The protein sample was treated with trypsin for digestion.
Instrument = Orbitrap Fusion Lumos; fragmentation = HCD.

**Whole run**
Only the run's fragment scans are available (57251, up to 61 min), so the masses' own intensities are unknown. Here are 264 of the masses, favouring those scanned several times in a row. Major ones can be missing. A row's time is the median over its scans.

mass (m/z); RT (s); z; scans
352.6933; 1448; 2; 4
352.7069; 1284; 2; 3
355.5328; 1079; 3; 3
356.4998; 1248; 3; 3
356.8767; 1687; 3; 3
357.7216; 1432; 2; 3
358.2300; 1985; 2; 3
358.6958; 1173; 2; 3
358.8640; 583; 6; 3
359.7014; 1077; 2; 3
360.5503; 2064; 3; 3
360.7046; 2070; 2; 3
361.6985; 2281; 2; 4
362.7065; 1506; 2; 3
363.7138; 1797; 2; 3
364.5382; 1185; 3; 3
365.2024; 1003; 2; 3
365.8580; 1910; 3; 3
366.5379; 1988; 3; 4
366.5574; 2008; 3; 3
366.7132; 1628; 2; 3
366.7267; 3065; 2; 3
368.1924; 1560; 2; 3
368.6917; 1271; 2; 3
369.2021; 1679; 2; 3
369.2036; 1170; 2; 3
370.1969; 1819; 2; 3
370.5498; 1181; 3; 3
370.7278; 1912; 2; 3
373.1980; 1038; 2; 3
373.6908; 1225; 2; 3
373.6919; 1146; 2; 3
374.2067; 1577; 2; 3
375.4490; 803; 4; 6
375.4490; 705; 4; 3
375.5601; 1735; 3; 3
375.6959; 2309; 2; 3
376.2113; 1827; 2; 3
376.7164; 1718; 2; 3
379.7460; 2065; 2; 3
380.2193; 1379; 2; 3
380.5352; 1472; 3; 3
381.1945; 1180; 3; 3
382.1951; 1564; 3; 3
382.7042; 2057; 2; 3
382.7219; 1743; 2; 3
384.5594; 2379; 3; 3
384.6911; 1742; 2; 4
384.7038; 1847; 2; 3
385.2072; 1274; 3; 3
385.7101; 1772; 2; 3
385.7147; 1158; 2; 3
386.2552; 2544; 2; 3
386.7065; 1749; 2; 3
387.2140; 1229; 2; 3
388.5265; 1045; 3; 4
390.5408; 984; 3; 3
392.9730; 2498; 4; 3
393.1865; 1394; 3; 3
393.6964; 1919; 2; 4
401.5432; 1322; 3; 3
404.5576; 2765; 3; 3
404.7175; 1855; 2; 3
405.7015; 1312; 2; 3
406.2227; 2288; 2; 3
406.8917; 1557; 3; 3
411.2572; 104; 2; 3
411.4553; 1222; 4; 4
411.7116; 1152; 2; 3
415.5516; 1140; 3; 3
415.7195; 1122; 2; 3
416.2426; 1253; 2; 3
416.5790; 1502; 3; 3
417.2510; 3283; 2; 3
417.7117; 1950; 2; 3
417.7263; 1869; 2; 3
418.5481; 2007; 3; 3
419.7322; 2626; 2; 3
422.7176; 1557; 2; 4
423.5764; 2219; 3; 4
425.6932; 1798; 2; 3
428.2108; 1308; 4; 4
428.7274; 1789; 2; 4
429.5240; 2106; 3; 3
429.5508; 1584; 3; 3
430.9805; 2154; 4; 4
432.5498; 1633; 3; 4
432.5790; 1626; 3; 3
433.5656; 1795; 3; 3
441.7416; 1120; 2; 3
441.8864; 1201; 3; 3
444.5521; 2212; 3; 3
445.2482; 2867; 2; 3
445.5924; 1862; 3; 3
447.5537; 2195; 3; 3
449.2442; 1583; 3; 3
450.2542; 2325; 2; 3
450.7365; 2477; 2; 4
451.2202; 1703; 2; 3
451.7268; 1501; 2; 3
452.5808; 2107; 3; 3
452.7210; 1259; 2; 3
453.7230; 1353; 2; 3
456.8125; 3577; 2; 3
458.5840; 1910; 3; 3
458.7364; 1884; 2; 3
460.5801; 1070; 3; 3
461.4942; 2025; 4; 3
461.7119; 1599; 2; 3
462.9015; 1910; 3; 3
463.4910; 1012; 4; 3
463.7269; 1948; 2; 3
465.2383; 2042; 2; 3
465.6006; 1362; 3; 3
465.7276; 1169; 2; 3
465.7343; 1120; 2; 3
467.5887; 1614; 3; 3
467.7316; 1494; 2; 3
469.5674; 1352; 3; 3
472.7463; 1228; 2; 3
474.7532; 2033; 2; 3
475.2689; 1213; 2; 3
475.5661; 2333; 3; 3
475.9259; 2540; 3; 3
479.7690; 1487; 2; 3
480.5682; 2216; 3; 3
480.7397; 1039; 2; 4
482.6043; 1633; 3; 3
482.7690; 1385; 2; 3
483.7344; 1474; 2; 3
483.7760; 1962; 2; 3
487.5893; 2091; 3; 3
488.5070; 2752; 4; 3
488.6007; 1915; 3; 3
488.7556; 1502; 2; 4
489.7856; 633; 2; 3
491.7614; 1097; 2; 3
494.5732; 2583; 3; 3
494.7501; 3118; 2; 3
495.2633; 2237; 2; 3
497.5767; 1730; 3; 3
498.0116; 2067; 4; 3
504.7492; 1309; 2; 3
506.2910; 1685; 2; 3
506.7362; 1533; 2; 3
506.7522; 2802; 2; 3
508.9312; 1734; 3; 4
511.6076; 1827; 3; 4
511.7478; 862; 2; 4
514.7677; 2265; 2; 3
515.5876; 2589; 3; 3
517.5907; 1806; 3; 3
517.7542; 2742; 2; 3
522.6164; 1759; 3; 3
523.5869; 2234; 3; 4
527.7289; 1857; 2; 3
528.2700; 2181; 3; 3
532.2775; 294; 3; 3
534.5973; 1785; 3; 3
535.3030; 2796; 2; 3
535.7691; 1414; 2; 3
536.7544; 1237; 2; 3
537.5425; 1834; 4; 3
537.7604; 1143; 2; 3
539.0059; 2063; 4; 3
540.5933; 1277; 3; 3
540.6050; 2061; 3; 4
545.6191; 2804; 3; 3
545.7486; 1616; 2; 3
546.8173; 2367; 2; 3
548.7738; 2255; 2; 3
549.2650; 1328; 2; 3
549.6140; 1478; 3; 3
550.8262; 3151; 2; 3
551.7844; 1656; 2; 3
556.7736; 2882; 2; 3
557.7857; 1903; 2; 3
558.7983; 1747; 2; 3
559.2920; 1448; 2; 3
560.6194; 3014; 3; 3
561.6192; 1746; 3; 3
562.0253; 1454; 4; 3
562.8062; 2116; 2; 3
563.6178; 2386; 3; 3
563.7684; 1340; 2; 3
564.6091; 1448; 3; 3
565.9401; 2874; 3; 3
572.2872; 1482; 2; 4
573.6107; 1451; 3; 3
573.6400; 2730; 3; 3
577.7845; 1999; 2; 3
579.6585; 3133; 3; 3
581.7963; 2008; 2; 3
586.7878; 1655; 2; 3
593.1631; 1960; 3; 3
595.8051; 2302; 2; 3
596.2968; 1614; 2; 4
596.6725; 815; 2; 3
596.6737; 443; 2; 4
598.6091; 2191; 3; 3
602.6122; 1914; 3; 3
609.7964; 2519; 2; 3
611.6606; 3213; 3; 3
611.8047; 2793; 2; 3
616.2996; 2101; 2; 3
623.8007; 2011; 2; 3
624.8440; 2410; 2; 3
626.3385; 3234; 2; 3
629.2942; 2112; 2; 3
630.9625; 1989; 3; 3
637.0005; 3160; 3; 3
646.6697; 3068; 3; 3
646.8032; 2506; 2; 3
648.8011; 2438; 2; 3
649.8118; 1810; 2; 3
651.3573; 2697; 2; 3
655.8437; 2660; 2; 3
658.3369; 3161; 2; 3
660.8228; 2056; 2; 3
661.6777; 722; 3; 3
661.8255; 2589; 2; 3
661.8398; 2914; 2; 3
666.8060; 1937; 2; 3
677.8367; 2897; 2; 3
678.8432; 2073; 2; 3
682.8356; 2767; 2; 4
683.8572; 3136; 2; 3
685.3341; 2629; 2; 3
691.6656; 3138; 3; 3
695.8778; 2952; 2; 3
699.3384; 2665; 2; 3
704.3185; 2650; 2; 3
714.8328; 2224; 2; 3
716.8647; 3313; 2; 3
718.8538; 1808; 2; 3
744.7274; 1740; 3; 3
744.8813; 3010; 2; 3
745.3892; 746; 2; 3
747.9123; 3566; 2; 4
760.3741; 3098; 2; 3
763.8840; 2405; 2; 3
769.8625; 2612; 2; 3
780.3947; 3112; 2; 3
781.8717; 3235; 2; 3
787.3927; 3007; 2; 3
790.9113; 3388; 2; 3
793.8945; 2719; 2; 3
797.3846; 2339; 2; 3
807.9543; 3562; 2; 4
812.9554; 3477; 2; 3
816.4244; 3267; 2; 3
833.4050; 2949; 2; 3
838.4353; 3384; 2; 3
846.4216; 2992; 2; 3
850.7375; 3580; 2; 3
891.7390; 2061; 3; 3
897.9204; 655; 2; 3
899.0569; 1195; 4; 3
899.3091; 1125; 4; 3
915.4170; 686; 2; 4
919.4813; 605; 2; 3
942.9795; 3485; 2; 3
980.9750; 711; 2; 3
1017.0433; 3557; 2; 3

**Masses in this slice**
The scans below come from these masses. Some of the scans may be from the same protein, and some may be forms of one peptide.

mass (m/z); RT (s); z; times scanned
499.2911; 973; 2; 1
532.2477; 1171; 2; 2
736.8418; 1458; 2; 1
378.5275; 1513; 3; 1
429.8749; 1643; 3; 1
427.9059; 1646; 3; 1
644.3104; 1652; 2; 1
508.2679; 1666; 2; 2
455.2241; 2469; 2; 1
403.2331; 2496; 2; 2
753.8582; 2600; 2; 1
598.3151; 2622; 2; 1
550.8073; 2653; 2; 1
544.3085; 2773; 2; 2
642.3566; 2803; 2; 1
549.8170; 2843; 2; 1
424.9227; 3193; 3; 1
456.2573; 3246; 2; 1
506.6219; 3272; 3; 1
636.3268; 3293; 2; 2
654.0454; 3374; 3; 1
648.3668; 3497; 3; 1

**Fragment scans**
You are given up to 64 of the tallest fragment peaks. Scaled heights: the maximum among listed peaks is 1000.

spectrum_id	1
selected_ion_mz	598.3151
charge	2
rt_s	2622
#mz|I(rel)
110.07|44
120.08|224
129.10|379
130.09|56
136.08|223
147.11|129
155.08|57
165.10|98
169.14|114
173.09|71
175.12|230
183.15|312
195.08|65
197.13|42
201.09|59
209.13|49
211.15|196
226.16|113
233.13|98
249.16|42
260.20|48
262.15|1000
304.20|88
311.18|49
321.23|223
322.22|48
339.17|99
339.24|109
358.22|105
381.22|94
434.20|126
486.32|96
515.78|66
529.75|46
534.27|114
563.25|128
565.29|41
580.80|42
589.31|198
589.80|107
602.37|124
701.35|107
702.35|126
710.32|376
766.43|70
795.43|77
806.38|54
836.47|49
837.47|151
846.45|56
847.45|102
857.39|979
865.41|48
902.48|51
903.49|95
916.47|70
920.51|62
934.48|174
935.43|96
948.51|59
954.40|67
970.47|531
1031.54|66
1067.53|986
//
Matched peaks: 175.12 is y1 | 262.15 is y2 | 434.20 is y4 | 563.25 is y5 | 710.32 is y6 | 857.39 is y7 | 970.47 is y8 | 1067.53 is y9 | 534.27 is y9++ | 226.16 is b2 | 339.24 is b3 | 486.32 is b4 | 934.48 is b8 | 209.13 is b2-NH3 | 321.23 is b3-H2O | 322.22 is b3-NH3 | 916.47 is b8-H2O | 589.31 is precursor-H2O++ | 589.80 is precursor-NH3++ | 183.15 is int(PI-CO) | 211.15 is int(PI) | 358.22 is int(PIF) | 120.08 is immonium F
Match: KPIFFEGDSR [99%]

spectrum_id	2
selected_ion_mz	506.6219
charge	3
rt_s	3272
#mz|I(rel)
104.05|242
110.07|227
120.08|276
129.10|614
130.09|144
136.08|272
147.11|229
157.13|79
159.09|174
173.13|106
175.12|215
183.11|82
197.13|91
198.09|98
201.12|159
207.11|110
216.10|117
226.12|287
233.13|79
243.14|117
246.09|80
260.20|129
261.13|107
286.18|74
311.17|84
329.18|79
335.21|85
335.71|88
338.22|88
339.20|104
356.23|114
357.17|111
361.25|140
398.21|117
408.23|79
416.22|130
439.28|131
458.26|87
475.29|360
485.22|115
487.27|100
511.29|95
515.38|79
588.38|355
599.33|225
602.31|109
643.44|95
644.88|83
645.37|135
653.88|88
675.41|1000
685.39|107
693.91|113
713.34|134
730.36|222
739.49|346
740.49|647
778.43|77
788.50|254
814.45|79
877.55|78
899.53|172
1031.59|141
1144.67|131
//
Matched peaks: 147.11 is y1 | 260.20 is y2 | 361.25 is y3 | 475.29 is y4 | 588.38 is y5 | 675.41 is y6 | 788.50 is y7 | 1031.59 is y9 | 1144.67 is y10 | 693.91 is y12++ | 246.09 is b2 | 487.27 is b4 | 602.31 is b5 | 730.36 is b6 | 129.10 is y1-H2O | 130.09 is y1-NH3 | 458.26 is y4-NH3 | 286.18 is y5-NH3++ | 899.53 is y8-NH3 | 685.39 is y12-NH3++ | 713.34 is b6-NH3 | 357.17 is b6-NH3++ | 311.17 is int(QLS-H2O) | 329.18 is int(QLS) | 356.23 is int(NKL) | 416.22 is int(SINT) | 104.05 is immonium M
Match: MNKLDQLSINTLK [99%]

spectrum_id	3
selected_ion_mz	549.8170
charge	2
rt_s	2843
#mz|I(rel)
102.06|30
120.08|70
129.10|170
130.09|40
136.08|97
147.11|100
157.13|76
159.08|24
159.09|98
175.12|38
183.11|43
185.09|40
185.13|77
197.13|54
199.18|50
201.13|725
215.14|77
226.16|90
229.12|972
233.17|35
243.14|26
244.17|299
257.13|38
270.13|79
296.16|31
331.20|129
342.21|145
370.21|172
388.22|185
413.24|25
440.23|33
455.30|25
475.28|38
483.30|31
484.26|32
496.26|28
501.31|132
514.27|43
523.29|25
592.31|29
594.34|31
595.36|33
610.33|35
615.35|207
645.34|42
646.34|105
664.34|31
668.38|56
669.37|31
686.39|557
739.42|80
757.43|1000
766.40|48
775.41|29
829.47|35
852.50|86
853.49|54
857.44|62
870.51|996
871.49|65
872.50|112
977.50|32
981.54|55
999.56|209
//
Matched peaks: 147.11 is y1 | 244.17 is y2 | 331.20 is y3 | 388.22 is y4 | 501.31 is y5 | 615.35 is y6 | 686.39 is y7 | 757.43 is y8 | 870.51 is y9 | 999.56 is y10 | 229.12 is b2 | 342.21 is b3 | 413.24 is b4 | 129.10 is y1-H2O | 130.09 is y1-NH3 | 226.16 is y2-H2O | 370.21 is y4-H2O | 483.30 is y5-H2O | 668.38 is y7-H2O | 739.42 is y8-H2O | 852.50 is y9-H2O | 853.49 is y9-NH3 | 981.54 is y10-H2O | 201.13 is a2 | 157.13 is int(IA-CO) | 185.09 is int(SP) | 185.13 is int(IA) | 215.14 is int(EI-CO) | 243.14 is int(EI) | 257.13 is int(AAN) | 102.06 is immonium E
Match: VEIAANIGSPK [99%]

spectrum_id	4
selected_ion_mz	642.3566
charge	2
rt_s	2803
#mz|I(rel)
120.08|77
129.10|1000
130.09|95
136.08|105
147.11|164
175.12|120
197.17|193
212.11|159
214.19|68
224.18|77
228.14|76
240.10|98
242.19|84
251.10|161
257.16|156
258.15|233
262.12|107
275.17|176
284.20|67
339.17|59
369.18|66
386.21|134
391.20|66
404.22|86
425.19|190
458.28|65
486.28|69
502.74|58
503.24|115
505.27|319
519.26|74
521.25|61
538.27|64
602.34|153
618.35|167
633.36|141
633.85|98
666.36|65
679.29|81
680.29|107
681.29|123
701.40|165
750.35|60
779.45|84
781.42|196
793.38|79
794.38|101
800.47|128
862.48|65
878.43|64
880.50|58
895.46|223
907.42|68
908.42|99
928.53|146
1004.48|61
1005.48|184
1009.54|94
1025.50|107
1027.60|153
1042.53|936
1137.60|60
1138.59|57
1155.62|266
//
Matched peaks: 147.11 is y1 | 275.17 is y2 | 404.22 is y3 | 505.27 is y4 | 618.35 is y5 | 781.42 is y6 | 895.46 is y7 | 1042.53 is y8 | 1155.62 is y9 | 242.19 is b2 | 666.36 is b5 | 779.45 is b6 | 880.50 is b7 | 1009.54 is b8 | 1137.60 is b9 | 129.10 is y1-H2O | 130.09 is y1-NH3 | 257.16 is y2-H2O | 258.15 is y2-NH3 | 386.21 is y3-H2O | 878.43 is y7-NH3 | 1025.50 is y8-NH3 | 1138.59 is y9-NH3 | 224.18 is b2-H2O | 486.28 is b4-NH3 | 862.48 is b7-H2O | 214.19 is a2 | 633.36 is precursor-H2O++ | 633.85 is precursor-NH3++ | 262.12 is int(FN) | 391.20 is int(NYL) | 425.19 is int(FNY) | 538.27 is int(IFNY) | 120.08 is immonium F | 136.08 is immonium Y
Match: KIFNYLTEQK [99%]

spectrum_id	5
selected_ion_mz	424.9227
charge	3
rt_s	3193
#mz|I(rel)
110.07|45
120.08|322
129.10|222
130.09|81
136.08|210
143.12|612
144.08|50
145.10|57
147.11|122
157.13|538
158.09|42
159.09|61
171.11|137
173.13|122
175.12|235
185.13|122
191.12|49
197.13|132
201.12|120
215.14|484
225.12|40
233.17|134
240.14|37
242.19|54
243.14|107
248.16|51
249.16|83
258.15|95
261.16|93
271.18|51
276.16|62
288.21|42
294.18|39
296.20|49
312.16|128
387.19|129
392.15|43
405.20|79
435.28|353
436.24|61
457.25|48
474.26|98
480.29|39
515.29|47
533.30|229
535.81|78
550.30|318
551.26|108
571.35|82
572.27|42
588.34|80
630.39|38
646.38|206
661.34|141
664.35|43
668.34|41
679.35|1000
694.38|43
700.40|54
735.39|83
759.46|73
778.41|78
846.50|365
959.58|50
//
Matched peaks: 147.11 is y1 | 276.16 is y2 | 405.20 is y3 | 533.30 is y4 | 646.38 is y5 | 759.46 is y6 | 846.50 is y7 | 959.58 is y8 | 480.29 is y8++ | 185.13 is b2 | 129.10 is y1-H2O | 130.09 is y1-NH3 | 258.15 is y2-H2O | 387.19 is y3-H2O | 515.29 is y4-H2O | 535.81 is y9-H2O++ | 157.13 is a2
Match: ALEISLIKEEK [99%]

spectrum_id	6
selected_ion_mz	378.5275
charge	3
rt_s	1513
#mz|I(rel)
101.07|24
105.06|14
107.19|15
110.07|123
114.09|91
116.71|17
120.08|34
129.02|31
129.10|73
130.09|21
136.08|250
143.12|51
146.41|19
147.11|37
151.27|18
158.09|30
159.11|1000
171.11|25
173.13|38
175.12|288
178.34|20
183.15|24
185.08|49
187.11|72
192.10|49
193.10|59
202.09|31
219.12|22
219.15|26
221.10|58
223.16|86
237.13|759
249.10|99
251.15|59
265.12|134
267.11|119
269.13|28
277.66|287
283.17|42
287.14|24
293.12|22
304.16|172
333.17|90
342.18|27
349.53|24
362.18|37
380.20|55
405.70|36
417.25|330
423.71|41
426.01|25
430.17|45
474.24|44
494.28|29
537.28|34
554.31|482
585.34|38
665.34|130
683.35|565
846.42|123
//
Matched peaks: 175.12 is y1 | 304.16 is y2 | 417.25 is y3 | 554.31 is y4 | 277.66 is y4++ | 683.35 is y5 | 342.18 is y5++ | 846.42 is y6 | 423.71 is y6++ | 474.24 is y7++ | 187.11 is b2 | 158.09 is y1-NH3 | 287.14 is y2-NH3 | 537.28 is y4-NH3 | 665.34 is y5-H2O | 333.17 is y5-H2O++ | 159.11 is a2 | 223.16 is int(HI-CO) | 237.13 is int(TY-CO) | 249.10 is int(EH-H2O) | 251.15 is int(HI) | 265.12 is int(TY) | 267.11 is int(EH) | 293.12 is int(YE) | 380.20 is int(EHI) | 430.17 is int(YEH) | 110.07 is immonium H | 136.08 is immonium Y
Match: SVTYEHIER [99%]

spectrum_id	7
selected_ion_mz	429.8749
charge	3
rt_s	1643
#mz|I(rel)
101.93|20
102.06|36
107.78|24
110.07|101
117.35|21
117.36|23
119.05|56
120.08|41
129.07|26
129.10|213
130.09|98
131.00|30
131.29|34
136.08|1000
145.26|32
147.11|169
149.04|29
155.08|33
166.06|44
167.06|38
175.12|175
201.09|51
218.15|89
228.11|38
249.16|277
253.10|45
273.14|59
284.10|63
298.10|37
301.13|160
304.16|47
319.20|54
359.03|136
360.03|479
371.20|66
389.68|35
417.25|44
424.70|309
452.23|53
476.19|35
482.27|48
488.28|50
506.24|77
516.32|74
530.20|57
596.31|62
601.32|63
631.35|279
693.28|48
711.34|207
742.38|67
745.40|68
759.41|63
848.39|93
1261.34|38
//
Matched peaks: 147.11 is y1 | 218.15 is y2 | 319.20 is y3 | 482.27 is y4 | 596.31 is y5 | 711.34 is y6 | 848.39 is y7 | 424.70 is y7++ | 506.24 is y8++ | 129.10 is y1-H2O | 130.09 is y1-NH3 | 249.16 is a2 | 253.10 is int(HD) | 273.14 is int(YH-CO) | 301.13 is int(YH) | 530.20 is int(YHDN) | 110.07 is immonium H | 136.08 is immonium Y
Match: YIYHDNYTAK [99%]

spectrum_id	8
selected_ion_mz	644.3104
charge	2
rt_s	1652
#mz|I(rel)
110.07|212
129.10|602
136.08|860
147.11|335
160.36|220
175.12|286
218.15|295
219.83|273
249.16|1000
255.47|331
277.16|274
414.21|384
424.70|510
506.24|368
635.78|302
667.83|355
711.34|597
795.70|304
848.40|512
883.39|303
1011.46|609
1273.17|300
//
Same neutral mass as scan 7, in a different charge state and at about the same time. Shared peaks include scan 7's y1, y2, y6, y7, y7++ and y8++.
Matched peaks: 147.11 is y1 | 218.15 is y2 | 711.34 is y6 | 848.40 is y7 | 424.70 is y7++ | 1011.46 is y8 | 506.24 is y8++ | 277.16 is b2 | 129.10 is y1-H2O | 249.16 is a2 | 635.78 is precursor-NH3++ | 414.21 is int(IYH) | 110.07 is immonium H | 136.08 is immonium Y
Match: YIYHDNYTAK [99%]

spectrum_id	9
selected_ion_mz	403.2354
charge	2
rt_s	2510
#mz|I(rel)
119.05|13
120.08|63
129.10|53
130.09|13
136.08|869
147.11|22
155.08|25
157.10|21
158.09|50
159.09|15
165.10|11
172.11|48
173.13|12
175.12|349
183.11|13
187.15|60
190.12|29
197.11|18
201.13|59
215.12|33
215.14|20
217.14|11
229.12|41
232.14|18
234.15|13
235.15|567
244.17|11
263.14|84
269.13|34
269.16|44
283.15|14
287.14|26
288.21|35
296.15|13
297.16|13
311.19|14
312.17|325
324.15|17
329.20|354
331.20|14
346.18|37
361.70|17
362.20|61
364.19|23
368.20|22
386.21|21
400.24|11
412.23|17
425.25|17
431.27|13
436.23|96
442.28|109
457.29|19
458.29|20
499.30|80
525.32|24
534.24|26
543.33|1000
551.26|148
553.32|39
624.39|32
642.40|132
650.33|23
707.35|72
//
Matched peaks: 175.12 is y1 | 232.14 is y2 | 329.20 is y3 | 442.28 is y4 | 543.33 is y5 | 642.40 is y6 | 263.14 is b2 | 364.19 is b3 | 158.09 is y1-NH3 | 215.12 is y2-NH3 | 311.19 is y3-H2O | 312.17 is y3-NH3 | 425.25 is y4-NH3 | 525.32 is y5-H2O | 624.39 is y6-H2O | 346.18 is b3-H2O | 235.15 is a2 | 155.08 is int(PG) | 173.13 is int(VT-CO) | 183.11 is int(VT-H2O) | 187.15 is int(TL-CO) | 201.13 is int(VT) | 215.14 is int(TL) | 136.08 is immonium Y
Match: YVTLPGR [99%]

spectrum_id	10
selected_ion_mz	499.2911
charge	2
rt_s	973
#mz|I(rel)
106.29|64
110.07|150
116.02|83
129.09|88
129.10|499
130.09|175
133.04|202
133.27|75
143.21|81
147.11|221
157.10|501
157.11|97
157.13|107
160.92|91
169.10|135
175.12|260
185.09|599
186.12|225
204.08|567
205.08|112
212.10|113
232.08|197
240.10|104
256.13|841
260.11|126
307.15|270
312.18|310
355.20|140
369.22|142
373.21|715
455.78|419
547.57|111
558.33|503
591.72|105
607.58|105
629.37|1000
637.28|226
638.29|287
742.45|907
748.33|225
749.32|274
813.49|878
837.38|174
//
Matched peaks: 147.11 is y1 | 373.21 is y3 | 558.33 is y5 | 629.37 is y6 | 742.45 is y7 | 813.49 is y8 | 455.78 is y9++ | 185.09 is b2 | 256.13 is b3 | 369.22 is b4 | 129.10 is y1-H2O | 130.09 is y1-NH3 | 355.20 is y3-H2O | 157.10 is a2 | 169.10 is int(PA) | 186.12 is int(GK)
Match: SPALAGKPEK [99%]

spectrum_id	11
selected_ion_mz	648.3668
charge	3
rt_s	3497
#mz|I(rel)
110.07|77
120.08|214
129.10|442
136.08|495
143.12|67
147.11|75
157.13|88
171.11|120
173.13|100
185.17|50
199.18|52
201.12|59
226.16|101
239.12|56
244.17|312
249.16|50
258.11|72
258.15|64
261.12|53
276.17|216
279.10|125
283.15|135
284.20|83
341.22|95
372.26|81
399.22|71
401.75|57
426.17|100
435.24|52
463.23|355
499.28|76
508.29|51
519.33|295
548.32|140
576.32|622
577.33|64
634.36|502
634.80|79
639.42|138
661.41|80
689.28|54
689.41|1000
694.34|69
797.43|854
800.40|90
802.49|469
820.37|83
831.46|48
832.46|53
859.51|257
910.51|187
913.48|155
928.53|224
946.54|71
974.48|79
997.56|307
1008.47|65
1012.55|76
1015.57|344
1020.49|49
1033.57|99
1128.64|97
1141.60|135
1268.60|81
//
Matched peaks: 147.11 is y1 | 244.17 is y2 | 372.26 is y3 | 519.33 is y4 | 634.36 is y5 | 797.43 is y6 | 399.22 is y6++ | 910.51 is y7 | 499.28 is y8++ | 1141.60 is y10 | 463.23 is b4 | 576.32 is b5 | 689.41 is b6 | 802.49 is b7 | 401.75 is b7++ | 859.51 is b8 | 946.54 is b9 | 1033.57 is b10 | 129.10 is y1-H2O | 226.16 is y2-H2O | 928.53 is b9-H2O | 1015.57 is b10-H2O | 508.29 is b10-H2O++ | 435.24 is a4 | 548.32 is a5 | 661.41 is a6 | 143.12 is int(IG-CO) | 171.11 is int(IG) | 173.13 is int(SL-CO) | 201.12 is int(SL) | 239.12 is int(TH) | 258.15 is int(IGS) | 276.17 is int(FK) | 279.10 is int(YD) | 284.20 is int(LIG) | 426.17 is int(YDF) | 110.07 is immonium H | 120.08 is immonium F | 136.08 is immonium Y
Match: (-17.03)-QLTHLLIGSSLYDFKPK [99%]

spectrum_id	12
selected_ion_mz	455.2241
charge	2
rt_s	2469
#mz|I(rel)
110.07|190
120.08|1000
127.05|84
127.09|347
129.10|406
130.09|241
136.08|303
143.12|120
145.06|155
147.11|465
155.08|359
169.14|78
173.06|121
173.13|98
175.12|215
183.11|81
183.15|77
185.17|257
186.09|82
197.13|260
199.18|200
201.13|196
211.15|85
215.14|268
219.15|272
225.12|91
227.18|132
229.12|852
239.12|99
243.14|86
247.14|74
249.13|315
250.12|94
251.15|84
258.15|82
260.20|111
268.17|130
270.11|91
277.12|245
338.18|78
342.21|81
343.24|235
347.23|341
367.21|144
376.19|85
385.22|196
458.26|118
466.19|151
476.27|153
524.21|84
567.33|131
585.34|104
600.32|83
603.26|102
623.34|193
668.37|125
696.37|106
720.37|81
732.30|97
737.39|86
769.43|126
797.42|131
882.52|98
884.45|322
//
Matched peaks: 147.11 is y1 | 260.20 is y2 | 347.23 is y3 | 476.27 is y4 | 623.34 is y5 | 737.39 is y6 | 173.06 is b2 | 129.10 is y1-H2O | 130.09 is y1-NH3 | 458.26 is y4-H2O | 720.37 is y6-NH3 | 145.06 is a2 | 120.08 is immonium F
Match: DGNFESLK [99%]

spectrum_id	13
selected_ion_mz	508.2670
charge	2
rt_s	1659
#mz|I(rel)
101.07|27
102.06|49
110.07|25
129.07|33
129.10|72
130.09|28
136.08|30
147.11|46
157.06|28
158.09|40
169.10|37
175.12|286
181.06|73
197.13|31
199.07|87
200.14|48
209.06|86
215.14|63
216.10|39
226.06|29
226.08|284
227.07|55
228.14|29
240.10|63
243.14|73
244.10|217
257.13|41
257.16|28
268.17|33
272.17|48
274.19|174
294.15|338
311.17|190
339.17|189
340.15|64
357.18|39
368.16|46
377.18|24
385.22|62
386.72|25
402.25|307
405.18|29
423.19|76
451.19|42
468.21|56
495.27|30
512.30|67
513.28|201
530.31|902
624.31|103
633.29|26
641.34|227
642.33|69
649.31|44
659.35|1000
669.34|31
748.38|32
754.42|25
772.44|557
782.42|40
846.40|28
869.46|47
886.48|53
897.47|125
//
Matched peaks: 175.12 is y1 | 274.19 is y2 | 402.25 is y3 | 530.31 is y4 | 659.35 is y5 | 772.44 is y6 | 386.72 is y6++ | 886.48 is y7 | 244.10 is b2 | 357.18 is b3 | 158.09 is y1-NH3 | 257.16 is y2-NH3 | 385.22 is y3-NH3 | 512.30 is y4-H2O | 513.28 is y4-NH3 | 641.34 is y5-H2O | 642.33 is y5-NH3 | 754.42 is y6-H2O | 869.46 is y7-NH3 | 226.08 is b2-H2O | 227.07 is b2-NH3 | 339.17 is b3-H2O | 340.15 is b3-NH3 | 468.21 is b4-H2O | 102.06 is a1 | 216.10 is a2 | 200.14 is int(NL-CO) | 215.14 is int(LE-CO) | 228.14 is int(NL) | 243.14 is int(LE) | 257.13 is int(QQ) | 101.07 is immonium Q
Match: ENLEQQVR [99%]

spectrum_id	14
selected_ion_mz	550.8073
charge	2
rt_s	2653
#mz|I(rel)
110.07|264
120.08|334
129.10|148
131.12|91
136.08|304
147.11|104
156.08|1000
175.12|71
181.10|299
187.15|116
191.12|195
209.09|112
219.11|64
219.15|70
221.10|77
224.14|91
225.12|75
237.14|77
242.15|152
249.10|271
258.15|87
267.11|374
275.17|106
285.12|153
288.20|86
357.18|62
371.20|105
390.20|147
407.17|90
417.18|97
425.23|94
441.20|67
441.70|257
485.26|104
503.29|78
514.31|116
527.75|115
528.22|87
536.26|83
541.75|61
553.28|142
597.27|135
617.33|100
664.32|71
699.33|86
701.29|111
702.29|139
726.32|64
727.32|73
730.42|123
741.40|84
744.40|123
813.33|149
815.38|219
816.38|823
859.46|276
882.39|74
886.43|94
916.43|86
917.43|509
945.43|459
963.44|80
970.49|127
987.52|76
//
Matched peaks: 147.11 is y1 | 275.17 is y2 | 390.20 is y3 | 503.29 is y4 | 617.33 is y5 | 730.42 is y6 | 859.46 is y7 | 987.52 is y8 | 242.15 is b2 | 371.20 is b3 | 129.10 is y1-H2O | 258.15 is y2-NH3 | 970.49 is y8-NH3 | 485.26 is y8-H2O++ | 224.14 is b2-H2O | 225.12 is b2-NH3
Match: IQELNIDQK [99%]

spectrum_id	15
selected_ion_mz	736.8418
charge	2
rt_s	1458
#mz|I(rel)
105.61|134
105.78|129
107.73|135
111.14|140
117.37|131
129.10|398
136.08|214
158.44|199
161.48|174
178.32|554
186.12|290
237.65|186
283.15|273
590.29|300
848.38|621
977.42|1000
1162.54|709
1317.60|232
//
Matched peaks: 590.29 is y5 | 848.38 is y7 | 977.42 is y8 | 1162.54 is y10 | 283.15 is a2 | 186.12 is int(GK) | 136.08 is immonium Y
Match: YFGKEEETAENR [90%]

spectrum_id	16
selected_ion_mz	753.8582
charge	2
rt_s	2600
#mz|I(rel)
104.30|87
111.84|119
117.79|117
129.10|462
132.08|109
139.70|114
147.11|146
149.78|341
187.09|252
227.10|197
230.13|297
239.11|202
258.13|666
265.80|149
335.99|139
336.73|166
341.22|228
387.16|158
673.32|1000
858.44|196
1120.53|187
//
Matched peaks: 147.11 is y1 | 673.32 is y6 | 858.44 is y8 | 1120.53 is y10 | 258.13 is b2 | 387.16 is b3 | 129.10 is y1-H2O | 230.13 is a2 | 227.10 is int(PE)
Match: AWEFDGKPEENGK [90%]

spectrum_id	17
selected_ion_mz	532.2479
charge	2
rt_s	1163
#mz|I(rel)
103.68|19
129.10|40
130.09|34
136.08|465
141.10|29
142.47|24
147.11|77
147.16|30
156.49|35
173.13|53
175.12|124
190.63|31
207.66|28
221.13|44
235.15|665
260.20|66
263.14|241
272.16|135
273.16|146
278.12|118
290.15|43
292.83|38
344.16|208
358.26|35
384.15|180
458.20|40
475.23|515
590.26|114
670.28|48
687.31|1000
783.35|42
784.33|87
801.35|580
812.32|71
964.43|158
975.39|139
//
Matched peaks: 175.12 is y1 | 290.15 is y2 | 475.23 is y4 | 590.26 is y5 | 687.31 is y6 | 344.16 is y6++ | 801.35 is y7 | 964.43 is y8 | 263.14 is b2 | 458.20 is y4-NH3 | 670.28 is y6-NH3 | 783.35 is y7-H2O | 784.33 is y7-NH3 | 235.15 is a2 | 278.12 is int(YN) | 384.15 is int(NPDG) | 136.08 is immonium Y
Match: VYNPDGQDR [99%]

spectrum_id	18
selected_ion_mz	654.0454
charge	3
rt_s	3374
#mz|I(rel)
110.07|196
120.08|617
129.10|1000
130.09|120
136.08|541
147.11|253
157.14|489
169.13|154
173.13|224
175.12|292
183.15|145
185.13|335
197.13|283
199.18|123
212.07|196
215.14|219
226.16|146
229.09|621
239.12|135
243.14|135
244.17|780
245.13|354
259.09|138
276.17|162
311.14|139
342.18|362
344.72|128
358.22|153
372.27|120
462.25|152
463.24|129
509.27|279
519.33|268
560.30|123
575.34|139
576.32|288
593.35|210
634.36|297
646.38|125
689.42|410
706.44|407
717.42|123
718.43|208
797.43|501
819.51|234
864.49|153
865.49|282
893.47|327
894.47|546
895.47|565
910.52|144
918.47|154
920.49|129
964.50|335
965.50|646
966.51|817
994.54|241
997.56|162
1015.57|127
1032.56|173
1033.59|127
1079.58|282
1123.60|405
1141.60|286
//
Against scan 11, this peptide measures about 17.04 Da heavier. Recurring here: that scan's y1, y2, y3, y4, y5, y6, y7 and y10. Shifted by that mass: scan 11's b5 to 593.35, b6 to 706.44, b7 to 819.51.
Matched peaks: 147.11 is y1 | 244.17 is y2 | 372.27 is y3 | 519.33 is y4 | 634.36 is y5 | 797.43 is y6 | 910.52 is y7 | 997.56 is y8 | 1141.60 is y10 | 593.35 is b5 | 706.44 is b6 | 819.51 is b7 | 129.10 is y1-H2O | 130.09 is y1-NH3 | 226.16 is y2-H2O | 1123.60 is y10-H2O | 462.25 is b4-H2O | 463.24 is b4-NH3 | 575.34 is b5-H2O | 576.32 is b5-NH3 | 689.42 is b6-NH3 | 344.72 is b6-H2O++ | 1033.59 is b10-NH3 | 110.07 is immonium H | 120.08 is immonium F | 136.08 is immonium Y
Match: QLTHLLIGSSLYDFKPK [90%]

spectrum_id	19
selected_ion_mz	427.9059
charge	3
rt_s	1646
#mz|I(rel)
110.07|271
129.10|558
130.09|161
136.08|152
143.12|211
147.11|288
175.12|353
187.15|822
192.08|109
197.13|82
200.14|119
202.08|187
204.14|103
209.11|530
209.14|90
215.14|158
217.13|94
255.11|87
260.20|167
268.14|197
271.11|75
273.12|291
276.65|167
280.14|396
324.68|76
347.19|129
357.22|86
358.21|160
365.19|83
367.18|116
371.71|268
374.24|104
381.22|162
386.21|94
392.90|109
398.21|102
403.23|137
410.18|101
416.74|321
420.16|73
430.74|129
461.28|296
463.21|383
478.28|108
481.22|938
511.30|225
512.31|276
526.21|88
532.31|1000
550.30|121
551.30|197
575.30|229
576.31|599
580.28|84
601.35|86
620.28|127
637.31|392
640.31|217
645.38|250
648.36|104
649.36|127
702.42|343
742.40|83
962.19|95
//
Matched peaks: 147.11 is y1 | 260.20 is y2 | 374.24 is y3 | 461.28 is y4 | 532.31 is y5 | 702.42 is y7 | 209.11 is b2 | 280.14 is b3 | 367.18 is b4 | 481.22 is b5 | 637.31 is b7 | 129.10 is y1-H2O | 130.09 is y1-NH3 | 357.22 is y3-NH3 | 463.21 is b5-H2O | 620.28 is b7-NH3 | 255.11 is int(ASN-H2O) | 273.12 is int(ASN) | 386.21 is int(IASN) | 410.18 is int(HASN) | 110.07 is immonium H
Match: AHASNVGIASNIK [99%]

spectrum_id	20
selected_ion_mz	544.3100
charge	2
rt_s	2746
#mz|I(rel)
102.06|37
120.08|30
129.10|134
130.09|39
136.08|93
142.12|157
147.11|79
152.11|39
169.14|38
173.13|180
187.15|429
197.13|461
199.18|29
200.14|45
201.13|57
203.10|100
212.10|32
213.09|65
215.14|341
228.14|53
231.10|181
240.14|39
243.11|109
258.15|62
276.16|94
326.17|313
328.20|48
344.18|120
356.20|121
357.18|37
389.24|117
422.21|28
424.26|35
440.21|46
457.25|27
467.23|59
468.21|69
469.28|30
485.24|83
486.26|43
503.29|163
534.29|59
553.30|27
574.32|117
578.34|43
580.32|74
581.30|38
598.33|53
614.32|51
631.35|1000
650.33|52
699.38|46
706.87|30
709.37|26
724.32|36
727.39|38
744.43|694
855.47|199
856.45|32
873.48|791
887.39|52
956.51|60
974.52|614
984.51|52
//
Matched peaks: 147.11 is y1 | 276.16 is y2 | 389.24 is y3 | 503.29 is y4 | 574.32 is y5 | 631.35 is y6 | 744.43 is y7 | 873.48 is y8 | 974.52 is y9 | 215.14 is b2 | 344.18 is b3 | 699.38 is b7 | 129.10 is y1-H2O | 130.09 is y1-NH3 | 258.15 is y2-H2O | 486.26 is y4-NH3 | 614.32 is y6-NH3 | 855.47 is y8-H2O | 856.45 is y8-NH3 | 956.51 is y9-H2O | 197.13 is b2-H2O | 326.17 is b3-H2O | 187.15 is a2 | 200.14 is int(NL-CO) | 203.10 is int(TE-CO) | 213.09 is int(TE-H2O) | 228.14 is int(NL) | 231.10 is int(TE) | 243.11 is int(GAN) | 356.20 is int(IGAN) | 357.18 is int(NLE) | 102.06 is immonium E
Match: ITEIGANLEK [99%]

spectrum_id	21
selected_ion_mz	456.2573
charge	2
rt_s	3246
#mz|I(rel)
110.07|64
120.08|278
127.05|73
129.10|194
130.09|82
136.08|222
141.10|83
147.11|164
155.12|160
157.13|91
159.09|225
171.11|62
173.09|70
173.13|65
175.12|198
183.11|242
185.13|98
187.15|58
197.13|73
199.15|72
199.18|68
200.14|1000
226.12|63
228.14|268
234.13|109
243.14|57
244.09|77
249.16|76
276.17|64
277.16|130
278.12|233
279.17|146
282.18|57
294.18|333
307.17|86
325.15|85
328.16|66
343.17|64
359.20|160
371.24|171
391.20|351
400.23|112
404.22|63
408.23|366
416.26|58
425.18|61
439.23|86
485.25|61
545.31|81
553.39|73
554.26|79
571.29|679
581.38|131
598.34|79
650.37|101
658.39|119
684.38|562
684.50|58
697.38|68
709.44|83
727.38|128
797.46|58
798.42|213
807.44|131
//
Matched peaks: 147.11 is y1 | 294.18 is y2 | 408.23 is y3 | 571.29 is y4 | 684.38 is y5 | 797.46 is y6 | 228.14 is b2 | 129.10 is y1-H2O | 130.09 is y1-NH3 | 276.17 is y2-H2O | 277.16 is y2-NH3 | 391.20 is y3-NH3 | 554.26 is y4-NH3 | 200.14 is a2 | 278.12 is int(YN) | 425.18 is int(YNF) | 120.08 is immonium F | 136.08 is immonium Y
Match: NLIYNFK [99%]

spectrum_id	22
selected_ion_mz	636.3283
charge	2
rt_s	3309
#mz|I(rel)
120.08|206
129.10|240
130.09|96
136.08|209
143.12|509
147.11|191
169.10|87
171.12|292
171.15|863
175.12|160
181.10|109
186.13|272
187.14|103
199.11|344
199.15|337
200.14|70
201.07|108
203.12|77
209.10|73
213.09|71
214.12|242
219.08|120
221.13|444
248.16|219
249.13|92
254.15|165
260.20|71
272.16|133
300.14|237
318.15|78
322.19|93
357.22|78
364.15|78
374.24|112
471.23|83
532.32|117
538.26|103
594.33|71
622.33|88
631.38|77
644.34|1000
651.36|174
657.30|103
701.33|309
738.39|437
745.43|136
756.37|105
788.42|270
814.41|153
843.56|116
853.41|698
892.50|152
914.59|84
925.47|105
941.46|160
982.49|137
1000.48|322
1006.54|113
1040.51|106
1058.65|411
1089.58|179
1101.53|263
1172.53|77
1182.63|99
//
Matched peaks: 147.11 is y1 | 260.20 is y2 | 374.24 is y3 | 594.33 is y5 | 651.36 is y6 | 738.39 is y7 | 853.41 is y8 | 1000.48 is y9 | 1101.53 is y10 | 171.12 is b2 | 272.16 is b3 | 129.10 is y1-H2O | 130.09 is y1-NH3 | 357.22 is y3-NH3 | 254.15 is b3-H2O | 143.12 is a2 | 364.15 is int(TFD) | 120.08 is immonium F | 136.08 is immonium Y
Match: GITFDSGGYNIK [90%]

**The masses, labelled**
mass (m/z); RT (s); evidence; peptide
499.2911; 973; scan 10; SPALAGKPEK
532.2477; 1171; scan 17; VYNPDGQDR
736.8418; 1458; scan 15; YFGKEEETAENR
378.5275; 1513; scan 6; SVTYEHIER
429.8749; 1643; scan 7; YIYHDNYTAK
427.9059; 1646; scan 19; AHASNVGIASNIK
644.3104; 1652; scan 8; YIYHDNYTAK
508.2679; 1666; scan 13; ENLEQQVR
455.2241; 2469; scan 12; DGNFESLK
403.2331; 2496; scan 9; YVTLPGR
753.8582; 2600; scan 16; AWEFDGKPEENGK
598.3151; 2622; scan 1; KPIFFEGDSR
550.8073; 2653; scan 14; IQELNIDQK
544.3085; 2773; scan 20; ITEIGANLEK
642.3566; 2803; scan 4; KIFNYLTEQK
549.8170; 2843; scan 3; VEIAANIGSPK
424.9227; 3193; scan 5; ALEISLIKEEK
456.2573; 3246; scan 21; NLIYNFK
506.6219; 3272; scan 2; MNKLDQLSINTLK
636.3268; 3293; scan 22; GITFDSGGYNIK
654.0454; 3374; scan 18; QLTHLLIGSSLYDFKPK
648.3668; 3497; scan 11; (-17.03)-QLTHLLIGSSLYDFKPK